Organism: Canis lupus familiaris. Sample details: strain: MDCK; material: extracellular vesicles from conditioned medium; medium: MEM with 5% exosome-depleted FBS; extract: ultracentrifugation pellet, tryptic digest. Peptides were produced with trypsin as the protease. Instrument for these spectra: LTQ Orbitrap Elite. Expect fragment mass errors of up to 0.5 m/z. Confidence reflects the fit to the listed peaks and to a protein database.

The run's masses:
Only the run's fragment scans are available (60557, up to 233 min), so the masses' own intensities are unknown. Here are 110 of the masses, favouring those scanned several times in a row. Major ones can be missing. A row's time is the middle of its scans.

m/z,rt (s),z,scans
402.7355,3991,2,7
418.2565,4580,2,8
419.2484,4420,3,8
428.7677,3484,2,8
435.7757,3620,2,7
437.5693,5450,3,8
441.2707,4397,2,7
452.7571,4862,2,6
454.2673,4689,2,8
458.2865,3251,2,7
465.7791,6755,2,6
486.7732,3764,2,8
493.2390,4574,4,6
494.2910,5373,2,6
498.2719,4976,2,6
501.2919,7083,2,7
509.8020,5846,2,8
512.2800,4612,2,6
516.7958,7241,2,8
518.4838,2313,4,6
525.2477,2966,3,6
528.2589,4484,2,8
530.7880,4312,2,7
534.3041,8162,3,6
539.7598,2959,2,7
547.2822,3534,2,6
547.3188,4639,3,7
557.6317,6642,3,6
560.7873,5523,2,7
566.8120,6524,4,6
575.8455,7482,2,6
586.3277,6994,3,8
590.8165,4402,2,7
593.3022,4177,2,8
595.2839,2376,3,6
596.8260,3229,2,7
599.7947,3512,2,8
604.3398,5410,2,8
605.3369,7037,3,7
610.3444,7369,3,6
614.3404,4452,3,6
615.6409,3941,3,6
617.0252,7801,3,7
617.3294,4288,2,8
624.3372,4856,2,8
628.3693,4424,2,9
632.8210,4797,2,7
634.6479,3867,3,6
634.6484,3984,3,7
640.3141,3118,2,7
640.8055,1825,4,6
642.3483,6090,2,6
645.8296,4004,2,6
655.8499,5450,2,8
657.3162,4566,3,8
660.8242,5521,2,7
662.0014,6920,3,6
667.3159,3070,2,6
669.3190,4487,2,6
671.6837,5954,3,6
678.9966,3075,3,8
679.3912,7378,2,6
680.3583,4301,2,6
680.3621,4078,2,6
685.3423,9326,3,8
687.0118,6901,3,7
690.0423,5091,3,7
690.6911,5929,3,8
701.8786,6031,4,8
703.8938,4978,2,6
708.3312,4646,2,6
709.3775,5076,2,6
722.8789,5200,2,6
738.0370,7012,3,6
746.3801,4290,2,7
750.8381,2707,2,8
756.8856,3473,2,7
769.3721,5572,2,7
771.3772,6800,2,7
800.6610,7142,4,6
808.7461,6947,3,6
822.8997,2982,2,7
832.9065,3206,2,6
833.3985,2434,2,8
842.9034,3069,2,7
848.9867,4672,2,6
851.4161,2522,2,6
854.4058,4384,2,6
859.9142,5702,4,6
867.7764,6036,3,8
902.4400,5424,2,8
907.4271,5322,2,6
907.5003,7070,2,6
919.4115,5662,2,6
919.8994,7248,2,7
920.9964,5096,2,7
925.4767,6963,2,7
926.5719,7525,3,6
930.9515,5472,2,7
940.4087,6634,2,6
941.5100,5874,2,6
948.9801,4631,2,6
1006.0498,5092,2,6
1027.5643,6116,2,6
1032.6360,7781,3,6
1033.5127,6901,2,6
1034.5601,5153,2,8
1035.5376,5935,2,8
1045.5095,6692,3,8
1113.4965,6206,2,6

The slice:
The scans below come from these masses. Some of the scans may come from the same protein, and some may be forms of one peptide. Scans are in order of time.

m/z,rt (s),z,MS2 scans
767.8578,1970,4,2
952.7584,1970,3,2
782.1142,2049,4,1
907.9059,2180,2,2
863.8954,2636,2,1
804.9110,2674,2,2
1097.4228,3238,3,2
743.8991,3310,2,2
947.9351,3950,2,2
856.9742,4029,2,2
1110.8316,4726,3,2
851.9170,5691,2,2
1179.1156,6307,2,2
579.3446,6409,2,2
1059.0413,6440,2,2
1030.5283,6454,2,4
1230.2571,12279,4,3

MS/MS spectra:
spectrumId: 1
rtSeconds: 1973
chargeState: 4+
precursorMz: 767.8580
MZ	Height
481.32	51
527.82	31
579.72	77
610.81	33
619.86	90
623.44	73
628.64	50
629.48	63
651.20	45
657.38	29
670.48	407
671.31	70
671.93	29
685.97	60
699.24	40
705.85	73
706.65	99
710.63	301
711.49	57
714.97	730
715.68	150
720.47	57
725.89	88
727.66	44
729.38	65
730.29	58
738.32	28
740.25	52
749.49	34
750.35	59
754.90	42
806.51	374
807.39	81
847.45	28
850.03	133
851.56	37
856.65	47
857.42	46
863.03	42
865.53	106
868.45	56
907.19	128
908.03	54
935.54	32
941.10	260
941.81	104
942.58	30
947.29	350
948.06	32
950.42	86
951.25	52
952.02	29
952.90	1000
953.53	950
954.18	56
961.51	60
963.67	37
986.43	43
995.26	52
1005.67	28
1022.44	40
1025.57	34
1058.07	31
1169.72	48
Call: LVPRPGSGSSSGSSNSGSQPGSHPGSQSGSGER (prob. 90%)
Protein: non-specific serine/threonine protein kinase (MAP4K4, A0A8C0P0X8)
Fragment annotation: b14-H2O²⁺ at 619.86, y14²⁺ at 670.48, y17²⁺ at 806.51, y18²⁺ at 850.03, b9 at 851.56, b19²⁺ at 865.53, y19²⁺ at 907.19, y20²⁺ at 950.42, y31³⁺ at 952.90, y10 at 961.51, y22²⁺ at 1022.44, b11 at 1025.57, b13 at 1169.72

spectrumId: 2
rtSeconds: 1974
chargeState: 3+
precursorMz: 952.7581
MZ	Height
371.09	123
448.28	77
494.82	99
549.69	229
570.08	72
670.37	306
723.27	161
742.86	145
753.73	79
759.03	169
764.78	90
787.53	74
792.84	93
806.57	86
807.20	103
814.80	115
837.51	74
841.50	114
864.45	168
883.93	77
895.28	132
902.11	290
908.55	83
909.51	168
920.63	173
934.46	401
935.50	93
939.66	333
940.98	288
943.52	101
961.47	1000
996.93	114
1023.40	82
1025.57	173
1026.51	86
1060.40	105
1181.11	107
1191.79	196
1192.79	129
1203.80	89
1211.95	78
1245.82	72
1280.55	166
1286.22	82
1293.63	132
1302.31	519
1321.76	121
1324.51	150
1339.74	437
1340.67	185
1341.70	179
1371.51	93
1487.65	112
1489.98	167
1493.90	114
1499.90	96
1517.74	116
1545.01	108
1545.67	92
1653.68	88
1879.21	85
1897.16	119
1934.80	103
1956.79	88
Compared with scan 1, the neutral mass is about 212.15 Da lighter. Shared peaks include scan 1's y10, y14²⁺ and y17²⁺.
Call: PRPGSGSSSGSSNSGSQPGSHPGSQSGSGER (prob. 90%)
Protein: non-specific serine/threonine protein kinase (MAP4K4, A0A8C0P0X8)
Fragment annotation: y4 at 448.28, y14²⁺ at 670.37, y17²⁺ at 806.57, y9 at 864.45, y30³⁺ at 920.63, b21-H2O²⁺ or b11-H2O at 939.66, y10-H2O at 943.52, y10 at 961.47, b22²⁺ at 996.93, b23²⁺ at 1025.57, b14 at 1245.82, y29²⁺ at 1302.31, y14 at 1339.74, y14 isotope at 1340.67, b17 at 1517.74, b19-H2O at 1653.68

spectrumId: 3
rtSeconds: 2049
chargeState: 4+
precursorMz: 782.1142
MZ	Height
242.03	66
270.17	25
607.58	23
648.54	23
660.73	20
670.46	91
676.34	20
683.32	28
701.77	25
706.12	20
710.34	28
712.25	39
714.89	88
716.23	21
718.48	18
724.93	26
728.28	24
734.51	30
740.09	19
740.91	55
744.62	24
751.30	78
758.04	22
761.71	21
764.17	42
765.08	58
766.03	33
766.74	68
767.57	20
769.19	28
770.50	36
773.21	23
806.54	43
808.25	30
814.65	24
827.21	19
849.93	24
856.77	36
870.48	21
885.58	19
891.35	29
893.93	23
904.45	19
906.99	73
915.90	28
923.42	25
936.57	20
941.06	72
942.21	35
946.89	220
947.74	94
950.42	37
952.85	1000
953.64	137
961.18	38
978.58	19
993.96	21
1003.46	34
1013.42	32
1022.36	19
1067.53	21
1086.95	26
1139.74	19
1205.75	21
Compared with scan 1, the neutral mass is about 57.02 Da heavier. Shared peaks include scan 1's y14²⁺, y17²⁺, y18²⁺, y19²⁺, y20²⁺ and y31³⁺. Moved by the same mass, divided by the ion's charge: that scan's b19²⁺ to 893.93.
Call: [Carbamidomethyl]-LVPRPGSGSSSGSSNSGSQPGSHPGSQSGSGER (prob. 60%); another sequence or form (prob. 40%)
Protein: non-specific serine/threonine protein kinase (MAP4K4, A0A8C0P0X8), if the peptide is right
Fragment annotation: b2 at 270.17, y14²⁺ at 670.46, b16²⁺ at 758.04, y17²⁺ at 806.54, y18²⁺ at 849.93, b19²⁺ at 893.93, y19²⁺ at 906.99, y31-H2O³⁺ at 946.89, y20²⁺ at 950.42, y31³⁺ at 952.85, y21²⁺ at 993.96

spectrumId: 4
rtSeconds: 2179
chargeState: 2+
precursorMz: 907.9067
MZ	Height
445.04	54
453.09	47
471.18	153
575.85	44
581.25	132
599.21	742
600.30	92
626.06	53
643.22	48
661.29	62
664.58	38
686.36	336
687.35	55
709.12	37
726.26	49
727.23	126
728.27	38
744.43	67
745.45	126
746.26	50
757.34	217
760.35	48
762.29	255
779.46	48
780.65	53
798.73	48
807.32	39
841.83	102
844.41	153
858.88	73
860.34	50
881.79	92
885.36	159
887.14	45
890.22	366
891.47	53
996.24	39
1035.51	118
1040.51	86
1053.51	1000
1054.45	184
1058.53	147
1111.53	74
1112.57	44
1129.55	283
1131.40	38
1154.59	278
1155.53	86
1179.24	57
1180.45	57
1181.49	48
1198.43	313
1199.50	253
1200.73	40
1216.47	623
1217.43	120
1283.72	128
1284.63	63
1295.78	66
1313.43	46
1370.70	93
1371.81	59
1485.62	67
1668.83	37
Call: SNQDSETPAQASPPEEK (prob. 99%)
Protein: Rho GTPase activating protein 27 (ARHGAP27, A0A8I3MYE5)
Fragment annotation: b4 at 445.04, y5-H2O at 581.25, y5 at 599.21, y5 isotope at 600.30, b6-H2O at 643.22, b6 at 661.29, y6 at 686.36, y6 isotope at 687.35, b7-H2O at 744.43, y7 at 757.34, b7 at 762.29, y15²⁺ at 807.32, y8 at 885.36, y10-H2O at 1035.51, b10-H2O at 1040.51, y10 at 1053.51, y10 isotope at 1054.45, b10 at 1058.53, b11-H2O at 1111.53, b11 at 1129.55, y11 at 1154.59, y11 isotope at 1155.53, b12-H2O at 1198.43, b12 at 1216.47, b12 isotope at 1217.43, y12 at 1283.72, y12 isotope at 1284.63, b13 at 1313.43, y13 at 1370.70, y13 isotope at 1371.81, y14 at 1485.62, b16 at 1668.83

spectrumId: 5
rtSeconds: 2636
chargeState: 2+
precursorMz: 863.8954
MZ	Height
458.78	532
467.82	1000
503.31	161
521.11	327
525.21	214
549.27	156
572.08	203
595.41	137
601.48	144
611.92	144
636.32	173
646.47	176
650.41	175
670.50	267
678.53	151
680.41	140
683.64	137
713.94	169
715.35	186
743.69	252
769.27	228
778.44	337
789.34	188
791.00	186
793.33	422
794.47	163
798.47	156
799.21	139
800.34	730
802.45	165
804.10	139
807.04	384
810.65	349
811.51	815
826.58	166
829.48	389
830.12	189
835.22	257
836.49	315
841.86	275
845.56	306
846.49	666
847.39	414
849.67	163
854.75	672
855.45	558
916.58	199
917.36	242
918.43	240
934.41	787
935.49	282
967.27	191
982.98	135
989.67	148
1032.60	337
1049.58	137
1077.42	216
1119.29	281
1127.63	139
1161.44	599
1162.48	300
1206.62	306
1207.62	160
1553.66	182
Call: YGSQIEDQREC[Carbamidomethyl]VSR (prob. 85%); another sequence or form (prob. 15%)
Protein: Tyrosine-protein kinase receptor (IGF1R, A0A8C0Z5V2)
Fragment annotation: y7²⁺ at 467.82, y4-H2O at 503.31, y4 at 521.11, y8²⁺ at 525.21, b5 at 549.27, y10²⁺ at 646.47, y5 at 650.41, b6 at 678.53, y6-NH3 at 789.34, b7 at 793.33, b7 isotope at 794.47, prec-H2O²⁺ at 854.75, y7-NH3 at 917.36, y7 at 934.41, y7 isotope at 935.49, y8 at 1049.58, b9 at 1077.42, b10 at 1206.62, b10 isotope at 1207.62

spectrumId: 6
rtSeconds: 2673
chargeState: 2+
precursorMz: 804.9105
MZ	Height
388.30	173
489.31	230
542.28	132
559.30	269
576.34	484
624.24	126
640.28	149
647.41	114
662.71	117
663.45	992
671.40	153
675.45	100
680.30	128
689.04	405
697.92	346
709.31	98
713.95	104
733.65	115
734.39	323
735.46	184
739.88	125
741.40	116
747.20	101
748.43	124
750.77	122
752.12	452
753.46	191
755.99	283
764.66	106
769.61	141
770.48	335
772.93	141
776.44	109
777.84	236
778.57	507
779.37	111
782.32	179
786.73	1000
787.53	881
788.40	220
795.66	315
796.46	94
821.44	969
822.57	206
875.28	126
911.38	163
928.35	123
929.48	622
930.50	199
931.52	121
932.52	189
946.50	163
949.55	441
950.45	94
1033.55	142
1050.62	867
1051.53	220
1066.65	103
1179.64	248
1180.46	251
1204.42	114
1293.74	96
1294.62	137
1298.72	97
Call: LTTNETQSASSTLQK (prob. 99%)
Protein: non-specific serine/threonine protein kinase (MAP4K4, A0A8C0P0X8)
Fragment annotation: y3 at 388.30, y4 at 489.31, b5-NH3 at 542.28, b5 at 559.30, y5 at 576.34, y12²⁺ at 647.41, y6 at 663.45, y13²⁺ at 697.92, y7 at 734.39, y7 isotope at 735.46, y14²⁺ at 748.43, b7-H2O at 770.48, prec-H2O²⁺ at 795.66, y8 at 821.44, y8 isotope at 822.57, b9-NH3 at 929.48, b9-NH3 isotope at 930.50, y9-NH3 at 932.52, b9 at 946.50, y9 at 949.55, y9 isotope at 950.45, b10 or y10-NH3 at 1033.55, y10 at 1050.62, y10 isotope at 1051.53, y11 at 1179.64, y12 at 1293.74

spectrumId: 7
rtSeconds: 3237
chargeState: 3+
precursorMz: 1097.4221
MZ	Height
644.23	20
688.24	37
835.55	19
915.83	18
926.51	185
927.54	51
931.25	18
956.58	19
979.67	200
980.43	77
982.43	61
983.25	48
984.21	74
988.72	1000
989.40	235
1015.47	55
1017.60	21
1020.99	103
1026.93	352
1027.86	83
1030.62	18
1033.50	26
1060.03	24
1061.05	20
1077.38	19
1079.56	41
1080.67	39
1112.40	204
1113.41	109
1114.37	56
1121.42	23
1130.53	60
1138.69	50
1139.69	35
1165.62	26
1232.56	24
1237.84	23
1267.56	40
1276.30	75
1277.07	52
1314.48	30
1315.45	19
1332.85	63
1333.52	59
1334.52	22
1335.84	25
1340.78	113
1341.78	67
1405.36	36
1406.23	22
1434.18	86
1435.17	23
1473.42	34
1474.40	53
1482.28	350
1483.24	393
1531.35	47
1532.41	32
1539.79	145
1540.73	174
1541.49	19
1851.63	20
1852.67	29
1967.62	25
Call: LVDPGEEC[Carbamidomethyl]DC[Carbamidomethyl]GTPKEC[Carbamidomethyl]ESDPC[Carbamidomethyl]C[Carbamidomethyl]EGTTC[Carbamidomethyl]K (prob. 90%)
Protein: ADAM metallopeptidase domain 9 (ADAM9, A0A8C0N948)
Fragment annotation: y16²⁺ at 979.67, y25³⁺ or b17²⁺ at 988.72, y17-H2O²⁺ or y26-H2O³⁺ at 1020.99, y26³⁺ at 1026.93, y9 at 1112.40, y9 isotope at 1113.41, b11 at 1232.56, y21²⁺ at 1276.30, y11 at 1314.48, b12 at 1333.52, b12 isotope at 1334.52, y22²⁺ at 1340.78, y23²⁺ at 1405.36, y25²⁺ at 1482.28, y26²⁺ at 1539.79, b14-H2O at 1540.73

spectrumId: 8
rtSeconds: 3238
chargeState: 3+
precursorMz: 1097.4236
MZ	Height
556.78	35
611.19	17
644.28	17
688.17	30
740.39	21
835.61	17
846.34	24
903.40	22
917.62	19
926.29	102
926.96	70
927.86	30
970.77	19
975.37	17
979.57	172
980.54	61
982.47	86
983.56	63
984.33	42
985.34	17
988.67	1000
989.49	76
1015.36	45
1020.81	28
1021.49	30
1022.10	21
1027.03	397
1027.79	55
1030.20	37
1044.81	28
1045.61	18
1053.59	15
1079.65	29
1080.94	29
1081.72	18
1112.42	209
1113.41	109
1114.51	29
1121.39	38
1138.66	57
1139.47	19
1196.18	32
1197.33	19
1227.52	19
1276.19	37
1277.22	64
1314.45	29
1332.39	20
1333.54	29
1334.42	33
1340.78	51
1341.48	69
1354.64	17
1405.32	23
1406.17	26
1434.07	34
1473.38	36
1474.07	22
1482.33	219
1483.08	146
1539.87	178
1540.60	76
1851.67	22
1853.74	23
The same precursor as scan 7 and at about the same time. Shared peaks include scan 7's y11, y16²⁺, y21²⁺, y22²⁺, y23²⁺, y25²⁺, y26²⁺ and y26³⁺.
Call: LVDPGEEC[Carbamidomethyl]DC[Carbamidomethyl]GTPKEC[Carbamidomethyl]ESDPC[Carbamidomethyl]C[Carbamidomethyl]EGTTC[Carbamidomethyl]K (prob. 90%)
Protein: ADAM metallopeptidase domain 9 (ADAM9, A0A8C0N948)
Fragment annotation: y9²⁺ at 556.78, b7 at 740.39, y16²⁺ at 979.57, y25-H2O³⁺ at 982.47, y25³⁺ or b17²⁺ at 988.67, y26³⁺ at 1027.03, y17²⁺ at 1030.20, b19-H2O²⁺ at 1080.94, y9 at 1112.42, y9 isotope at 1113.41, y20²⁺ at 1196.18, y21²⁺ at 1276.19, y11 at 1314.45, b12 at 1333.54, y22²⁺ at 1340.78, y23²⁺ at 1405.32, y25²⁺ at 1482.33, y26²⁺ at 1539.87, b14-H2O at 1540.60

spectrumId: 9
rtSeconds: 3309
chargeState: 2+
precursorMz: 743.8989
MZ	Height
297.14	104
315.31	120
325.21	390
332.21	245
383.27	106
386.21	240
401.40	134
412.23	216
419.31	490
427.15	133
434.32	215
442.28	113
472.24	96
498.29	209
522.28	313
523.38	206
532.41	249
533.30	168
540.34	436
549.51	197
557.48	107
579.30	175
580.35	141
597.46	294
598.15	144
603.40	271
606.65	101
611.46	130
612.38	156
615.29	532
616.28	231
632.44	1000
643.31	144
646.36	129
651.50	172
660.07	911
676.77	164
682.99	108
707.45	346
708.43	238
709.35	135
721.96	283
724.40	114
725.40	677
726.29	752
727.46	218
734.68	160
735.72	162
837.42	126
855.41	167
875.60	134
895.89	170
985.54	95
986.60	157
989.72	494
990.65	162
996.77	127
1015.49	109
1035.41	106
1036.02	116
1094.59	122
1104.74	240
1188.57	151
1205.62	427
Call: PAITDNKDGTVTVR (prob. 90%)
Protein: Filamin A (FLNA, A0A8C0TBZ3)
Fragment annotation: b4 at 383.27, b5 at 498.29, y11²⁺ at 603.40, b6 at 612.38, y6 at 632.44, y12²⁺ at 660.07, b8-H2O at 837.42, b8 at 855.41, y8 at 875.60, a10 at 985.54, y9 at 989.72, y9 isotope at 990.65, b11-H2O at 1094.59, y10 at 1104.74, y11 at 1205.62

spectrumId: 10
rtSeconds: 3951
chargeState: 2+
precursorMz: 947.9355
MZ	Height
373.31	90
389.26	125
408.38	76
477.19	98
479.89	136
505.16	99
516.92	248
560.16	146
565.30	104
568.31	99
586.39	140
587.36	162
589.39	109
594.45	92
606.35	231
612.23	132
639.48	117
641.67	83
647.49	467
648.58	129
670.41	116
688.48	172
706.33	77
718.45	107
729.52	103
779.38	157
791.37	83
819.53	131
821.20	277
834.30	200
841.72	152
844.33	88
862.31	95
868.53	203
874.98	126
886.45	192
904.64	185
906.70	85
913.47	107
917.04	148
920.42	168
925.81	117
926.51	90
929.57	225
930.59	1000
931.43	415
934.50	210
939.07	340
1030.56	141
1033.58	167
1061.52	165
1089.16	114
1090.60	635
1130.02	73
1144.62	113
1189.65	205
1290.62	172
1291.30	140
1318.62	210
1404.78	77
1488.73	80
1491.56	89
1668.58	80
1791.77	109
Call: [Carbamidomethyl]-SPYTVTVGQAC[Carbamidomethyl]NPGAC[Carbamidomethyl]R (prob. 30%); another sequence or form (prob. 70%)
Protein: Filamin A (FLNA, A0A8C0TBZ3), if the peptide is right
Fragment annotation: y3-NH3 at 389.26, y5 at 560.16, b5-H2O at 587.36, b6-H2O at 688.48, b6 at 706.33, y7 at 834.30, prec-H2O²⁺ at 939.07, y9 at 1033.58, b10 at 1061.52, y10 at 1090.60, y11 at 1189.65, y12 at 1290.62, b12-NH3 at 1318.62, a13 at 1404.78

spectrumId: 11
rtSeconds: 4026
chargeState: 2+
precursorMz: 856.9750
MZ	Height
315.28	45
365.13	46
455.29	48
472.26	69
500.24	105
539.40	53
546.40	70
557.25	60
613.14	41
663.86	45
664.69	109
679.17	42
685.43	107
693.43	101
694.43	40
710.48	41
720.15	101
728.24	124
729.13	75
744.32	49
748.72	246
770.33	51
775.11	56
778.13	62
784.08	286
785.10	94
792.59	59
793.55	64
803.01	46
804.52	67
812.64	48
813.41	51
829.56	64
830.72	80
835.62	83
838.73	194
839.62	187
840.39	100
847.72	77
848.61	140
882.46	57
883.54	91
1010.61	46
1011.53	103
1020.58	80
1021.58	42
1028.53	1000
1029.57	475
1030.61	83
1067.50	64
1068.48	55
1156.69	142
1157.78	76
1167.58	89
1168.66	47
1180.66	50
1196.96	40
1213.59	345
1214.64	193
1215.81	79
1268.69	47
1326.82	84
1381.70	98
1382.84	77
Call: TGVELGKPTHFTINAK (prob. 99%)
Protein: Filamin A (FLNA, A0A8C0TBZ3)
Fragment annotation: a5 at 472.26, b5 at 500.24, b6-H2O at 539.40, y5 at 546.40, b6 at 557.25, y12²⁺ at 663.86, b7 at 685.43, y6 at 693.43, y6 isotope at 694.43, y14²⁺ at 778.13, b15²⁺ at 784.08, y7-NH3 at 813.41, b9 at 883.54, y9-H2O at 1010.61, y9-NH3 at 1011.53, b10 at 1020.58, b10 isotope at 1021.58, y9 at 1028.53, y9 isotope at 1029.57, y10 at 1156.69, y10 isotope at 1157.78, b11 at 1167.58, b11 isotope at 1168.66, y11 at 1213.59, y11 isotope at 1214.64, b12 at 1268.69, y12 at 1326.82, b13 at 1381.70, b13 isotope at 1382.84

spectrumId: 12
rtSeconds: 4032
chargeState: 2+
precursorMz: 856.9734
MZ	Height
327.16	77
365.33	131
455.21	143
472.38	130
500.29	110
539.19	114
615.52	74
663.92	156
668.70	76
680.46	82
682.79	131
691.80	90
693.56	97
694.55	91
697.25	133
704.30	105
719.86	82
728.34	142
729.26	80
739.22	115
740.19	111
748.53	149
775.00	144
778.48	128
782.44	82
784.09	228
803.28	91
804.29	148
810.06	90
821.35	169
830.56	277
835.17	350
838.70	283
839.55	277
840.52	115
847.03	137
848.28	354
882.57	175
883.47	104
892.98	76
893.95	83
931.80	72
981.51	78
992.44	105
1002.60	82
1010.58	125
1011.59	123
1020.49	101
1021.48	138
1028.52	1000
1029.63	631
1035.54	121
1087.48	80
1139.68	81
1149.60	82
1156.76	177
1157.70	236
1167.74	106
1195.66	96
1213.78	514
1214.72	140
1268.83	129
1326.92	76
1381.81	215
Same precursor as scan 11 and at about the same time. The peaks in common include scan 11's b12, b13, y6, y9, y10, y11, y12 and y12²⁺.
Call: TGVELGKPTHFTINAK (prob. 99%)
Protein: Filamin A (FLNA, A0A8C0TBZ3)
Fragment annotation: a5 at 472.38, b5 at 500.29, y12²⁺ at 663.92, y6 at 693.56, b14²⁺ at 748.53, b8 at 782.44, y7 at 830.56, prec-H2O²⁺ at 848.28, b10-H2O at 1002.60, b10 at 1020.49, y9 at 1028.52, y9 isotope at 1029.63, y10-NH3 or a11 at 1139.68, b11-H2O at 1149.60, y10 at 1156.76, b11 at 1167.74, y11 at 1213.78, y11 isotope at 1214.72, b12 at 1268.83, y12 at 1326.92, b13 at 1381.81

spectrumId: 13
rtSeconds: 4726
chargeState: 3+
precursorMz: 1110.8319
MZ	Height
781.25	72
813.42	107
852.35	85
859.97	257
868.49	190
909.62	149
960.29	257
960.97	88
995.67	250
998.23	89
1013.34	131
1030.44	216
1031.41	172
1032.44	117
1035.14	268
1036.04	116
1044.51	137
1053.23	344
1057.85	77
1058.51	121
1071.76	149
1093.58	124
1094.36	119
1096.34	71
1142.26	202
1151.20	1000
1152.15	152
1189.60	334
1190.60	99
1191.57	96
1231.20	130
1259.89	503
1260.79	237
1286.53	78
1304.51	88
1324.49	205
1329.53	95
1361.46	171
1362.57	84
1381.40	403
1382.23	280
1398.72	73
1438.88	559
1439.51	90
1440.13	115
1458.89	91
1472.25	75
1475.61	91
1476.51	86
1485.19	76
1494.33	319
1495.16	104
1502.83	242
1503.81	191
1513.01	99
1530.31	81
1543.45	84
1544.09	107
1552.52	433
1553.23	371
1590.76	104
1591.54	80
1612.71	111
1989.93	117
Call: VQVQDNEGC[Carbamidomethyl]PVDATVKDNGN[Deamidated]GTYSC[Carbamidomethyl]SYVPR (prob. 95%)
Protein: Filamin A (FLNA, A0A8C0TBZ3)
Fragment annotation: y6 at 781.25, b7 at 813.42, b8-H2O at 852.35, y15²⁺ at 859.97, y7 at 868.49, y16²⁺ at 909.62, y17²⁺ at 960.29, y18²⁺ at 995.67, b9-NH3 or y8-H2O at 1013.34, b9 at 1030.44, y19²⁺ at 1053.23, b20²⁺ at 1071.76, y20-H2O²⁺ at 1093.58, y21²⁺ at 1151.20, y10 at 1189.60, y10 isotope at 1190.60, y22²⁺ at 1231.20, y23²⁺ at 1259.89, y11-H2O at 1286.53, y11 at 1304.51, b12-NH3 or y24²⁺ at 1324.49, y12 at 1361.46, y12 isotope at 1362.57, y25²⁺ at 1381.40, y26²⁺ at 1438.88, y13 at 1475.61, y13 isotope at 1476.51, y27²⁺ at 1502.83, b28²⁺ at 1530.31, y28²⁺ at 1552.52, y14 at 1590.76, b15 at 1612.71, y18 at 1989.93

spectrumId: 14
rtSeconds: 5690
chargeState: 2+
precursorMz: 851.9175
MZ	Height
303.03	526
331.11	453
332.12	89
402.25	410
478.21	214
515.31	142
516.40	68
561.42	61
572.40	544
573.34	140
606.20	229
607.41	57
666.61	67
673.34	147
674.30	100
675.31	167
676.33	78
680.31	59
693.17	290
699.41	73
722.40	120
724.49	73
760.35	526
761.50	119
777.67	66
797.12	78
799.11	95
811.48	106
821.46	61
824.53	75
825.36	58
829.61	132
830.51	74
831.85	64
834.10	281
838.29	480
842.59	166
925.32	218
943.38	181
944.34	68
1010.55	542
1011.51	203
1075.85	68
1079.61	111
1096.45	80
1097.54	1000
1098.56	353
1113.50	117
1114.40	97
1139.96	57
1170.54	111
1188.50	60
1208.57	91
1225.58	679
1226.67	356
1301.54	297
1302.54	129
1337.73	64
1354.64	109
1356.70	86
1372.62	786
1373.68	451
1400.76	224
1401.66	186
Call: [Carbamidomethyl]-C[Carbamidomethyl]IFQSYSSTGLVQR (prob. 75%); another sequence or form (prob. 25%)
Protein: Choline transporter-like protein (SLC44A4, A0A8I3NPI6), if the peptide is right
Fragment annotation: a2 or y2 at 303.03, b2 at 331.11, y3 at 402.25, b3 at 478.21, y4 at 515.31, y5 at 572.40, y5 isotope at 573.34, b4 at 606.20, y6 at 673.34, b5-H2O at 675.31, b5 at 693.17, y7 at 760.35, y7 isotope at 761.50, b6-H2O at 838.29, b7-H2O at 925.32, b7 at 943.38, b7 isotope at 944.34, y9 at 1010.55, y9 isotope at 1011.51, y10-H2O at 1079.61, y10 at 1097.54, y10 isotope at 1098.56, b9-H2O at 1113.50, b10-H2O at 1170.54, b10 at 1188.50, y11-NH3 at 1208.57, y11 at 1225.58, y11 isotope at 1226.67, b11 at 1301.54, b11 isotope at 1302.54, y12-H2O at 1354.64, y12 at 1372.62, y12 isotope at 1373.68, b12 at 1400.76, b12 isotope at 1401.66

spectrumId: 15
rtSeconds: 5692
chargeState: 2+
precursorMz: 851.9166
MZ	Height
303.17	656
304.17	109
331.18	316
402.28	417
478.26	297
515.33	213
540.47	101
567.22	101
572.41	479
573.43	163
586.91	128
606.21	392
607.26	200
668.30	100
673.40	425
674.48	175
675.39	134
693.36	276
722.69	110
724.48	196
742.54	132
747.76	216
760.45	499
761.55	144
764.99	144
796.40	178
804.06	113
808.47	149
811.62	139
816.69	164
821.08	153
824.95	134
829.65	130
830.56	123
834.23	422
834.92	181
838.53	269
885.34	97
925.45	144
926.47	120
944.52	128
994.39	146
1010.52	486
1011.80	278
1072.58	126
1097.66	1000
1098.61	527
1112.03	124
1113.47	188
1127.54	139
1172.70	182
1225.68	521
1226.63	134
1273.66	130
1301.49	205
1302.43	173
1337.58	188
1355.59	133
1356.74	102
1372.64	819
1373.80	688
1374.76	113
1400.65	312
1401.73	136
Call: [Carbamidomethyl]-C[Carbamidomethyl]IFQSYSSTGLVQR (prob. 75%); another sequence or form (prob. 25%)
Protein: Choline transporter-like protein (SLC44A4, A0A8I3NPI6), if the peptide is right
Fragment annotation: y2 or a2 at 303.17, b2 at 331.18, y3 at 402.28, b3 at 478.26, y4 at 515.33, y5 at 572.41, y5 isotope at 573.43, b4 at 606.21, b4 isotope at 607.26, y6 at 673.40, y6 isotope at 674.48, b5 at 693.36, y7 at 760.45, y7 isotope at 761.55, b7-H2O at 925.45, y9 at 1010.52, y10 at 1097.66, y10 isotope at 1098.61, b9-H2O at 1113.47, y11 at 1225.68, y11 isotope at 1226.63, b11 at 1301.49, b11 isotope at 1302.43, y12 at 1372.64, y12 isotope at 1373.80, b12 at 1400.65, b12 isotope at 1401.73

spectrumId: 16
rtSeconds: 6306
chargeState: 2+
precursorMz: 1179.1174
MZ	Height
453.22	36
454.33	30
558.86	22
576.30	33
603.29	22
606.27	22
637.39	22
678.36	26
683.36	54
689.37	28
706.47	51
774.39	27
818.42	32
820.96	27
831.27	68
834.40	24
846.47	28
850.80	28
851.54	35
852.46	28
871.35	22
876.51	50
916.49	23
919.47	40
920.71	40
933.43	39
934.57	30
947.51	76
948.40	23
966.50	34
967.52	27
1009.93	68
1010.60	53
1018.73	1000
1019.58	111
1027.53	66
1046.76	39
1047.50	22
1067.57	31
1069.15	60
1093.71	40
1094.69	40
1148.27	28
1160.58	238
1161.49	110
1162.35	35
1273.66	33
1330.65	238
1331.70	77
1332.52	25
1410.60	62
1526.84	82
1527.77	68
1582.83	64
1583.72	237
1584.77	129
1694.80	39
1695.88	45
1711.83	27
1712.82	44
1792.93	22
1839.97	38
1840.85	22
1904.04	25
Call: [Carbamidomethyl]-YTPVQQGPVGINVTYGGDPIPK (prob. 85%); another sequence or form (prob. 15%)
Protein: Filamin A (FLNA, A0A8C0TBZ3)
Fragment annotation: y4 at 454.33, y12²⁺ at 637.39, y7 at 683.36, b6 at 774.39, b7 at 831.27, y8 at 846.47, y9 at 947.51, y9 isotope at 948.40, b9-NH3 at 1010.60, y20²⁺ at 1018.73, b9 at 1027.53, b10-NH3 at 1067.57, y21²⁺ at 1069.15, y11 at 1160.58, y11 isotope at 1161.49, y12 at 1273.66, y13 at 1330.65, y13 isotope at 1331.70, b13 at 1410.60, y15 at 1526.84, y15 isotope at 1527.77, y16 at 1583.72, y16 isotope at 1584.77, y17-NH3 at 1694.80, y17-NH3 isotope at 1695.88, y17 at 1711.83, y18 at 1839.97, y18 isotope at 1840.85, b18 at 1904.04

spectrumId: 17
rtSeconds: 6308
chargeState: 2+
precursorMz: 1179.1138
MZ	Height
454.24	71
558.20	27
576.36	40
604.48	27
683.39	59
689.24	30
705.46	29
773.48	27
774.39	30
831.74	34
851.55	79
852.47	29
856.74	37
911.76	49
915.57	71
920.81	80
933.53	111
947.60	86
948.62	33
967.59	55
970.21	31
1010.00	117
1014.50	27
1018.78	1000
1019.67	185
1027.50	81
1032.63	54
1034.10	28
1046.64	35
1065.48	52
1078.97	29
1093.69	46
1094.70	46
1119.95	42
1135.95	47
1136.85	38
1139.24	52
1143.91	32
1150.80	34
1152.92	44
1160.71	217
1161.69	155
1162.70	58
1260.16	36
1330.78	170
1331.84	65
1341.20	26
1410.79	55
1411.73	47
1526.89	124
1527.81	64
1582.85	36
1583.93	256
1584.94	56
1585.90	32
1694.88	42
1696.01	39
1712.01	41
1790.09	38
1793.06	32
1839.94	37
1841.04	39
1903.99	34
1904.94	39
Same precursor as scan 16 and at about the same time. Recurring here: scan 16's y9, y11, y13, y15, y16, y17, y18 and y20²⁺.
Call: [Carbamidomethyl]-YTPVQQGPVGINVTYGGDPIPK (prob. 70%); another sequence or form (prob. 30%)
Protein: Filamin A (FLNA, A0A8C0TBZ3), if the peptide is right
Fragment annotation: y4 at 454.24, y7 at 683.39, b6 at 774.39, y9 at 947.60, y9 isotope at 948.62, y19²⁺ at 970.21, y20-H2O²⁺ or y20-NH3²⁺ at 1010.00, y20²⁺ at 1018.78, b9 at 1027.50, y10 at 1046.64, y11 at 1160.71, y11 isotope at 1161.69, y13 at 1330.78, y13 isotope at 1331.84, b13 at 1410.79, y15 at 1526.89, y15 isotope at 1527.81, y16 at 1583.93, y16 isotope at 1584.94, y17-NH3 at 1694.88, y17-NH3 isotope at 1696.01, y17 at 1712.01, y18 at 1839.94, y18 isotope at 1841.04, b18 at 1903.99, b18 isotope at 1904.94

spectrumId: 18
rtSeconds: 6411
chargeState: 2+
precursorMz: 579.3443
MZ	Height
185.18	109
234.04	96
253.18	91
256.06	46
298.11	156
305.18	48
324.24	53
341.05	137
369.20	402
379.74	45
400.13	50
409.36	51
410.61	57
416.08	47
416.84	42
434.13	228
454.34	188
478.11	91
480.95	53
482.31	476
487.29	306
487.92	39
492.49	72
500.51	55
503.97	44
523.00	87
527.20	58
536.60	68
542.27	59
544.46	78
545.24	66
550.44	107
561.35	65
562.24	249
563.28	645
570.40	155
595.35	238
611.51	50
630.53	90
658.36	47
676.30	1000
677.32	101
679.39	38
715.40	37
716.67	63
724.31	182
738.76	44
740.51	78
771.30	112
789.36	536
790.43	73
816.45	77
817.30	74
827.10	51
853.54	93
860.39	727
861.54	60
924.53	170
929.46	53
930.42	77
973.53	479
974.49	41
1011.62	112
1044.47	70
Call: IAIALLEEASK (prob. 99%)
Protein: Choline transporter-like protein (SLC44A4, A0A8I3NPI6)
Fragment annotation: b2 at 185.18, y2 at 234.04, b3 at 298.11, y3 at 305.18, b4 at 369.20, y4-H2O at 416.08, y4 at 434.13, a5 at 454.34, b5 at 482.31, y9²⁺ at 487.29, y10²⁺ at 523.00, y5 at 563.28, prec-H2O²⁺ at 570.40, b6 at 595.35, y6-H2O at 658.36, y6 at 676.30, y6 isotope at 677.32, b7 at 724.31, y7-H2O at 771.30, y7 at 789.36, y7 isotope at 790.43, b8 at 853.54, y8 at 860.39, y8 isotope at 861.54, b9 at 924.53, y9 at 973.53, y9 isotope at 974.49, b10 at 1011.62, y10 at 1044.47

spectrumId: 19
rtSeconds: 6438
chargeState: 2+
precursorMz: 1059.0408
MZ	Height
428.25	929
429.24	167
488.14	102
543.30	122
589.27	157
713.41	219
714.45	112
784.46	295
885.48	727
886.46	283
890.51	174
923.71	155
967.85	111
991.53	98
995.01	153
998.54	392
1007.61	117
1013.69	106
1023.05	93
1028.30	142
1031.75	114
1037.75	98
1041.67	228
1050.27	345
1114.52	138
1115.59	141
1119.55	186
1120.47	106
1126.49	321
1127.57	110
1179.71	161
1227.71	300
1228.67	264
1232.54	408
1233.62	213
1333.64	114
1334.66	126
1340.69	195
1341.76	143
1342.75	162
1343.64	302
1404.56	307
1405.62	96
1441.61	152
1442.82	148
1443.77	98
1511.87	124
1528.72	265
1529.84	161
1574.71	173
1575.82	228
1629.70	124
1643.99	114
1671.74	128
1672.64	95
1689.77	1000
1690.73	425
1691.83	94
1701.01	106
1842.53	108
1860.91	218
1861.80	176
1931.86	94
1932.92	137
Call: [Carbamidomethyl]-KAC[Carbamidomethyl]GDSTLTQITAGLDPVGR (prob. 55%); K[Carbamidomethyl]AC[Carbamidomethyl]GDSTLTQITAGLDPVGR (prob. 15%); another sequence or form (prob. 30%)
Protein: G protein subunit beta 2 (GNB2, A0A8C0P1E0), if the peptide is right
Fragment annotation (first sequence): y4 at 428.25, y4 isotope at 429.24, y5 at 543.30, b5 at 589.27, y7 at 713.41, y7 isotope at 714.45, y8 at 784.46, y9 at 885.48, y9 isotope at 886.46, b8 at 890.51, b9 at 991.53, y10 at 998.54, prec-H2O²⁺ at 1050.27, b10 at 1119.55, b10 isotope at 1120.47, y11 at 1126.49, y11 isotope at 1127.57, y12 at 1227.71, y12 isotope at 1228.67, b11 at 1232.54, b11 isotope at 1233.62, b12 at 1333.64, y13 at 1340.69, y13 isotope at 1341.76, b13 at 1404.56, b13 isotope at 1405.62, y15 at 1528.72, y15 isotope at 1529.84, b15 at 1574.71, y16 at 1643.99, b16-H2O at 1671.74, b16-H2O isotope at 1672.64, b16 at 1689.77, b16 isotope at 1690.73, y17 at 1701.01, y18 at 1860.91, y18 isotope at 1861.80, y19 at 1931.86, y19 isotope at 1932.92

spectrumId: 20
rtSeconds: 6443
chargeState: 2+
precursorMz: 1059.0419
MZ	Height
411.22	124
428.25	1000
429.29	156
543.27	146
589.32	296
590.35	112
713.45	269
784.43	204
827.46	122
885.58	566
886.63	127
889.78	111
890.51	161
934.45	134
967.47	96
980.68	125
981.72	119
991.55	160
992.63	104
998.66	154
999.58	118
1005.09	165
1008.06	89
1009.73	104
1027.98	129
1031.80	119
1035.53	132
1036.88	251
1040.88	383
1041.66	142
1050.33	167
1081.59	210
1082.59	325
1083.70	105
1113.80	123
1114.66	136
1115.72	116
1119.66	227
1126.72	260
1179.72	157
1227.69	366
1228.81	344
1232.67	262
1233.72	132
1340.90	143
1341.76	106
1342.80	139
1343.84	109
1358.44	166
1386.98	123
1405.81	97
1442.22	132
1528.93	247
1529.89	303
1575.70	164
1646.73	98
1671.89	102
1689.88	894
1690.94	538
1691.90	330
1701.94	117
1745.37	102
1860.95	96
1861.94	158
Call: [Carbamidomethyl]-KAC[Carbamidomethyl]GDSTLTQITAGLDPVGR (prob. 60%); K[Carbamidomethyl]AC[Carbamidomethyl]GDSTLTQITAGLDPVGR (prob. 10%); another sequence or form (prob. 30%)
Protein: G protein subunit beta 2 (GNB2, A0A8C0P1E0), if the peptide is right
Fragment annotation (first sequence): y4-NH3 at 411.22, y4 at 428.25, y4 isotope at 429.29, y5 at 543.27, b5 at 589.32, b5 isotope at 590.35, y7 at 713.45, y8 at 784.43, y9 at 885.58, y9 isotope at 886.63, b8 at 890.51, y10-H2O at 980.68, b9 at 991.55, b9 isotope at 992.63, y10 at 998.66, y10 isotope at 999.58, prec-H2O²⁺ at 1050.33, b10 at 1119.66, y11 at 1126.72, y12 at 1227.69, y12 isotope at 1228.81, b11 at 1232.67, b11 isotope at 1233.72, y13 at 1340.90, y13 isotope at 1341.76, y15 at 1528.93, b16-H2O at 1671.89, b16 at 1689.88, b16 isotope at 1690.94, y18 at 1860.95

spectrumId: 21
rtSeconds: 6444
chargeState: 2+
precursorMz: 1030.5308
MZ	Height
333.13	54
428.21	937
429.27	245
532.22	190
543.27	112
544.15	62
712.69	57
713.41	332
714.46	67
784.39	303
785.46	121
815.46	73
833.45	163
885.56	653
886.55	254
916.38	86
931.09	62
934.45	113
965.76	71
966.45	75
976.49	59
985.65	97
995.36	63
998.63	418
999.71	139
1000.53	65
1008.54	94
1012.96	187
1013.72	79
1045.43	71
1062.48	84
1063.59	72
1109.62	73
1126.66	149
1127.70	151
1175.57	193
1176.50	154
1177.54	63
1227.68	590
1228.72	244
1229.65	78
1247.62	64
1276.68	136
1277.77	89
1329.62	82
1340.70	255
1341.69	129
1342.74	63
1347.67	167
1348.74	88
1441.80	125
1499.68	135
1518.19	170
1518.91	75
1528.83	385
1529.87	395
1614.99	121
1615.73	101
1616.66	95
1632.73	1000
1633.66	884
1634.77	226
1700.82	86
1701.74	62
Call: KAC[Carbamidomethyl]GDSTLTQITAGLDPVGR (prob. 99%)
Protein: G protein subunit beta 2 (GNB2, A0A8C0P1E0)
Fragment annotation: y4 at 428.21, y4 isotope at 429.27, b5 at 532.22, y5 at 543.27, y7 at 713.41, y7 isotope at 714.46, y8 at 784.39, y8 isotope at 785.46, b8-H2O at 815.46, b8 at 833.45, y9 at 885.56, y9 isotope at 886.55, b9-H2O at 916.38, y18²⁺ at 931.09, b9 at 934.45, y19²⁺ at 966.45, y10 at 998.63, y10 isotope at 999.71, b10-NH3 at 1045.43, b10 at 1062.48, b10 isotope at 1063.59, y11-NH3 at 1109.62, y11 at 1126.66, b11 at 1175.57, b11 isotope at 1176.50, y12 at 1227.68, y12 isotope at 1228.72, b12 at 1276.68, b12 isotope at 1277.77, b13-H2O at 1329.62, y13 at 1340.70, y13 isotope at 1341.69, b13 at 1347.67, b13 isotope at 1348.74, y14 at 1441.80, b15-H2O at 1499.68, y15 at 1528.83, y15 isotope at 1529.87, b16-NH3 at 1615.73, b16-NH3 isotope at 1616.66, b16 at 1632.73, b16 isotope at 1633.66, y17 at 1700.82, y17 isotope at 1701.74

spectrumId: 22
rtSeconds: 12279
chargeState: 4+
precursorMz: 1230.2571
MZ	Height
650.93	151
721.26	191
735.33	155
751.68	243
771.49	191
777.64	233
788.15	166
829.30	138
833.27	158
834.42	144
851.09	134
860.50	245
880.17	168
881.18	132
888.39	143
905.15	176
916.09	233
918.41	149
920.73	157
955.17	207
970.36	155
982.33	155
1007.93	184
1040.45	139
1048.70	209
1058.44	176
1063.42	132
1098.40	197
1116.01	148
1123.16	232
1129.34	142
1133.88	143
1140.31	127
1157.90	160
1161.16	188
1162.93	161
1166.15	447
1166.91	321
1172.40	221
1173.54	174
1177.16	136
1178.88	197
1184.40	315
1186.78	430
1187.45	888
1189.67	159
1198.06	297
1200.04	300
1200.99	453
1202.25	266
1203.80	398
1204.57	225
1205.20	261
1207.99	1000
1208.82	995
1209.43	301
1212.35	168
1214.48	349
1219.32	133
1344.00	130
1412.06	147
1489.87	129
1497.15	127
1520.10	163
Call: no reliable match

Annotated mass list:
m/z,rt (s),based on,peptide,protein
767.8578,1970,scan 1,LVPRPGSGSSSGSSNSGSQPGSHPGSQSGSGER,MAP4K4
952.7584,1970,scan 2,PRPGSGSSSGSSNSGSQPGSHPGSQSGSGER,MAP4K4
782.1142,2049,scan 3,[Carbamidomethyl]-LVPRPGSGSSSGSSNSGSQPGSHPGSQSGSGER (uncertain),"MAP4K4, if the peptide is right"
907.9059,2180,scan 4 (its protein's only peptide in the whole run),SNQDSETPAQASPPEEK,ARHGAP27 (rests on one peptide)
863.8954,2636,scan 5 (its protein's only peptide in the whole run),YGSQIEDQREC[Carbamidomethyl]VSR,IGF1R (rests on one peptide)
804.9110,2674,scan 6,LTTNETQSASSTLQK,MAP4K4
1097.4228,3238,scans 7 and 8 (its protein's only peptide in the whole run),LVDPGEEC[Carbamidomethyl]DC[Carbamidomethyl]GTPKEC[Carbamidomethyl]ESDPC[Carbamidomethyl]C[Carbamidomethyl]EGTTC[Carbamidomethyl]K,ADAM9 (rests on one peptide)
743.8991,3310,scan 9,PAITDNKDGTVTVR,FLNA
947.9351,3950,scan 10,[Carbamidomethyl]-SPYTVTVGQAC[Carbamidomethyl]NPGAC[Carbamidomethyl]R (only a guess),"FLNA, if the peptide is right"
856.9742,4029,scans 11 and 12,TGVELGKPTHFTINAK,FLNA
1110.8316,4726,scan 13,VQVQDNEGC[Carbamidomethyl]PVDATVKDNGN[Deamidated]GTYSC[Carbamidomethyl]SYVPR,FLNA
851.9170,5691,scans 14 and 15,[Carbamidomethyl]-C[Carbamidomethyl]IFQSYSSTGLVQR (uncertain),"SLC44A4, if the peptide is right"
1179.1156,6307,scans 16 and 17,[Carbamidomethyl]-YTPVQQGPVGINVTYGGDPIPK,FLNA
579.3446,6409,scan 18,IAIALLEEASK,SLC44A4
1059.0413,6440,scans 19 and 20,[Carbamidomethyl]-KAC[Carbamidomethyl]GDSTLTQITAGLDPVGR (uncertain),"GNB2, if the peptide is right"
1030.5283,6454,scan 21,KAC[Carbamidomethyl]GDSTLTQITAGLDPVGR,GNB2
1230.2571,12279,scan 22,unknown,-

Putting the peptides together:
- Scans 1, 2 and 6: 3 peptides of non-specific serine/threonine protein kinase (MAP4K4, A0A8C0P0X8). These scans cover residues 716-748 and 944-958 of its 1348 residues. Scan 3 may belong here too.
- Scans 9, 11, 12, 13 and 16: 4 peptides of Filamin A (FLNA, A0A8C0TBZ3). These scans cover residues 709-738, 885-900, 937-958 and 1818-1831 of its 2646 residues. Scans 10 and 17 may belong here too.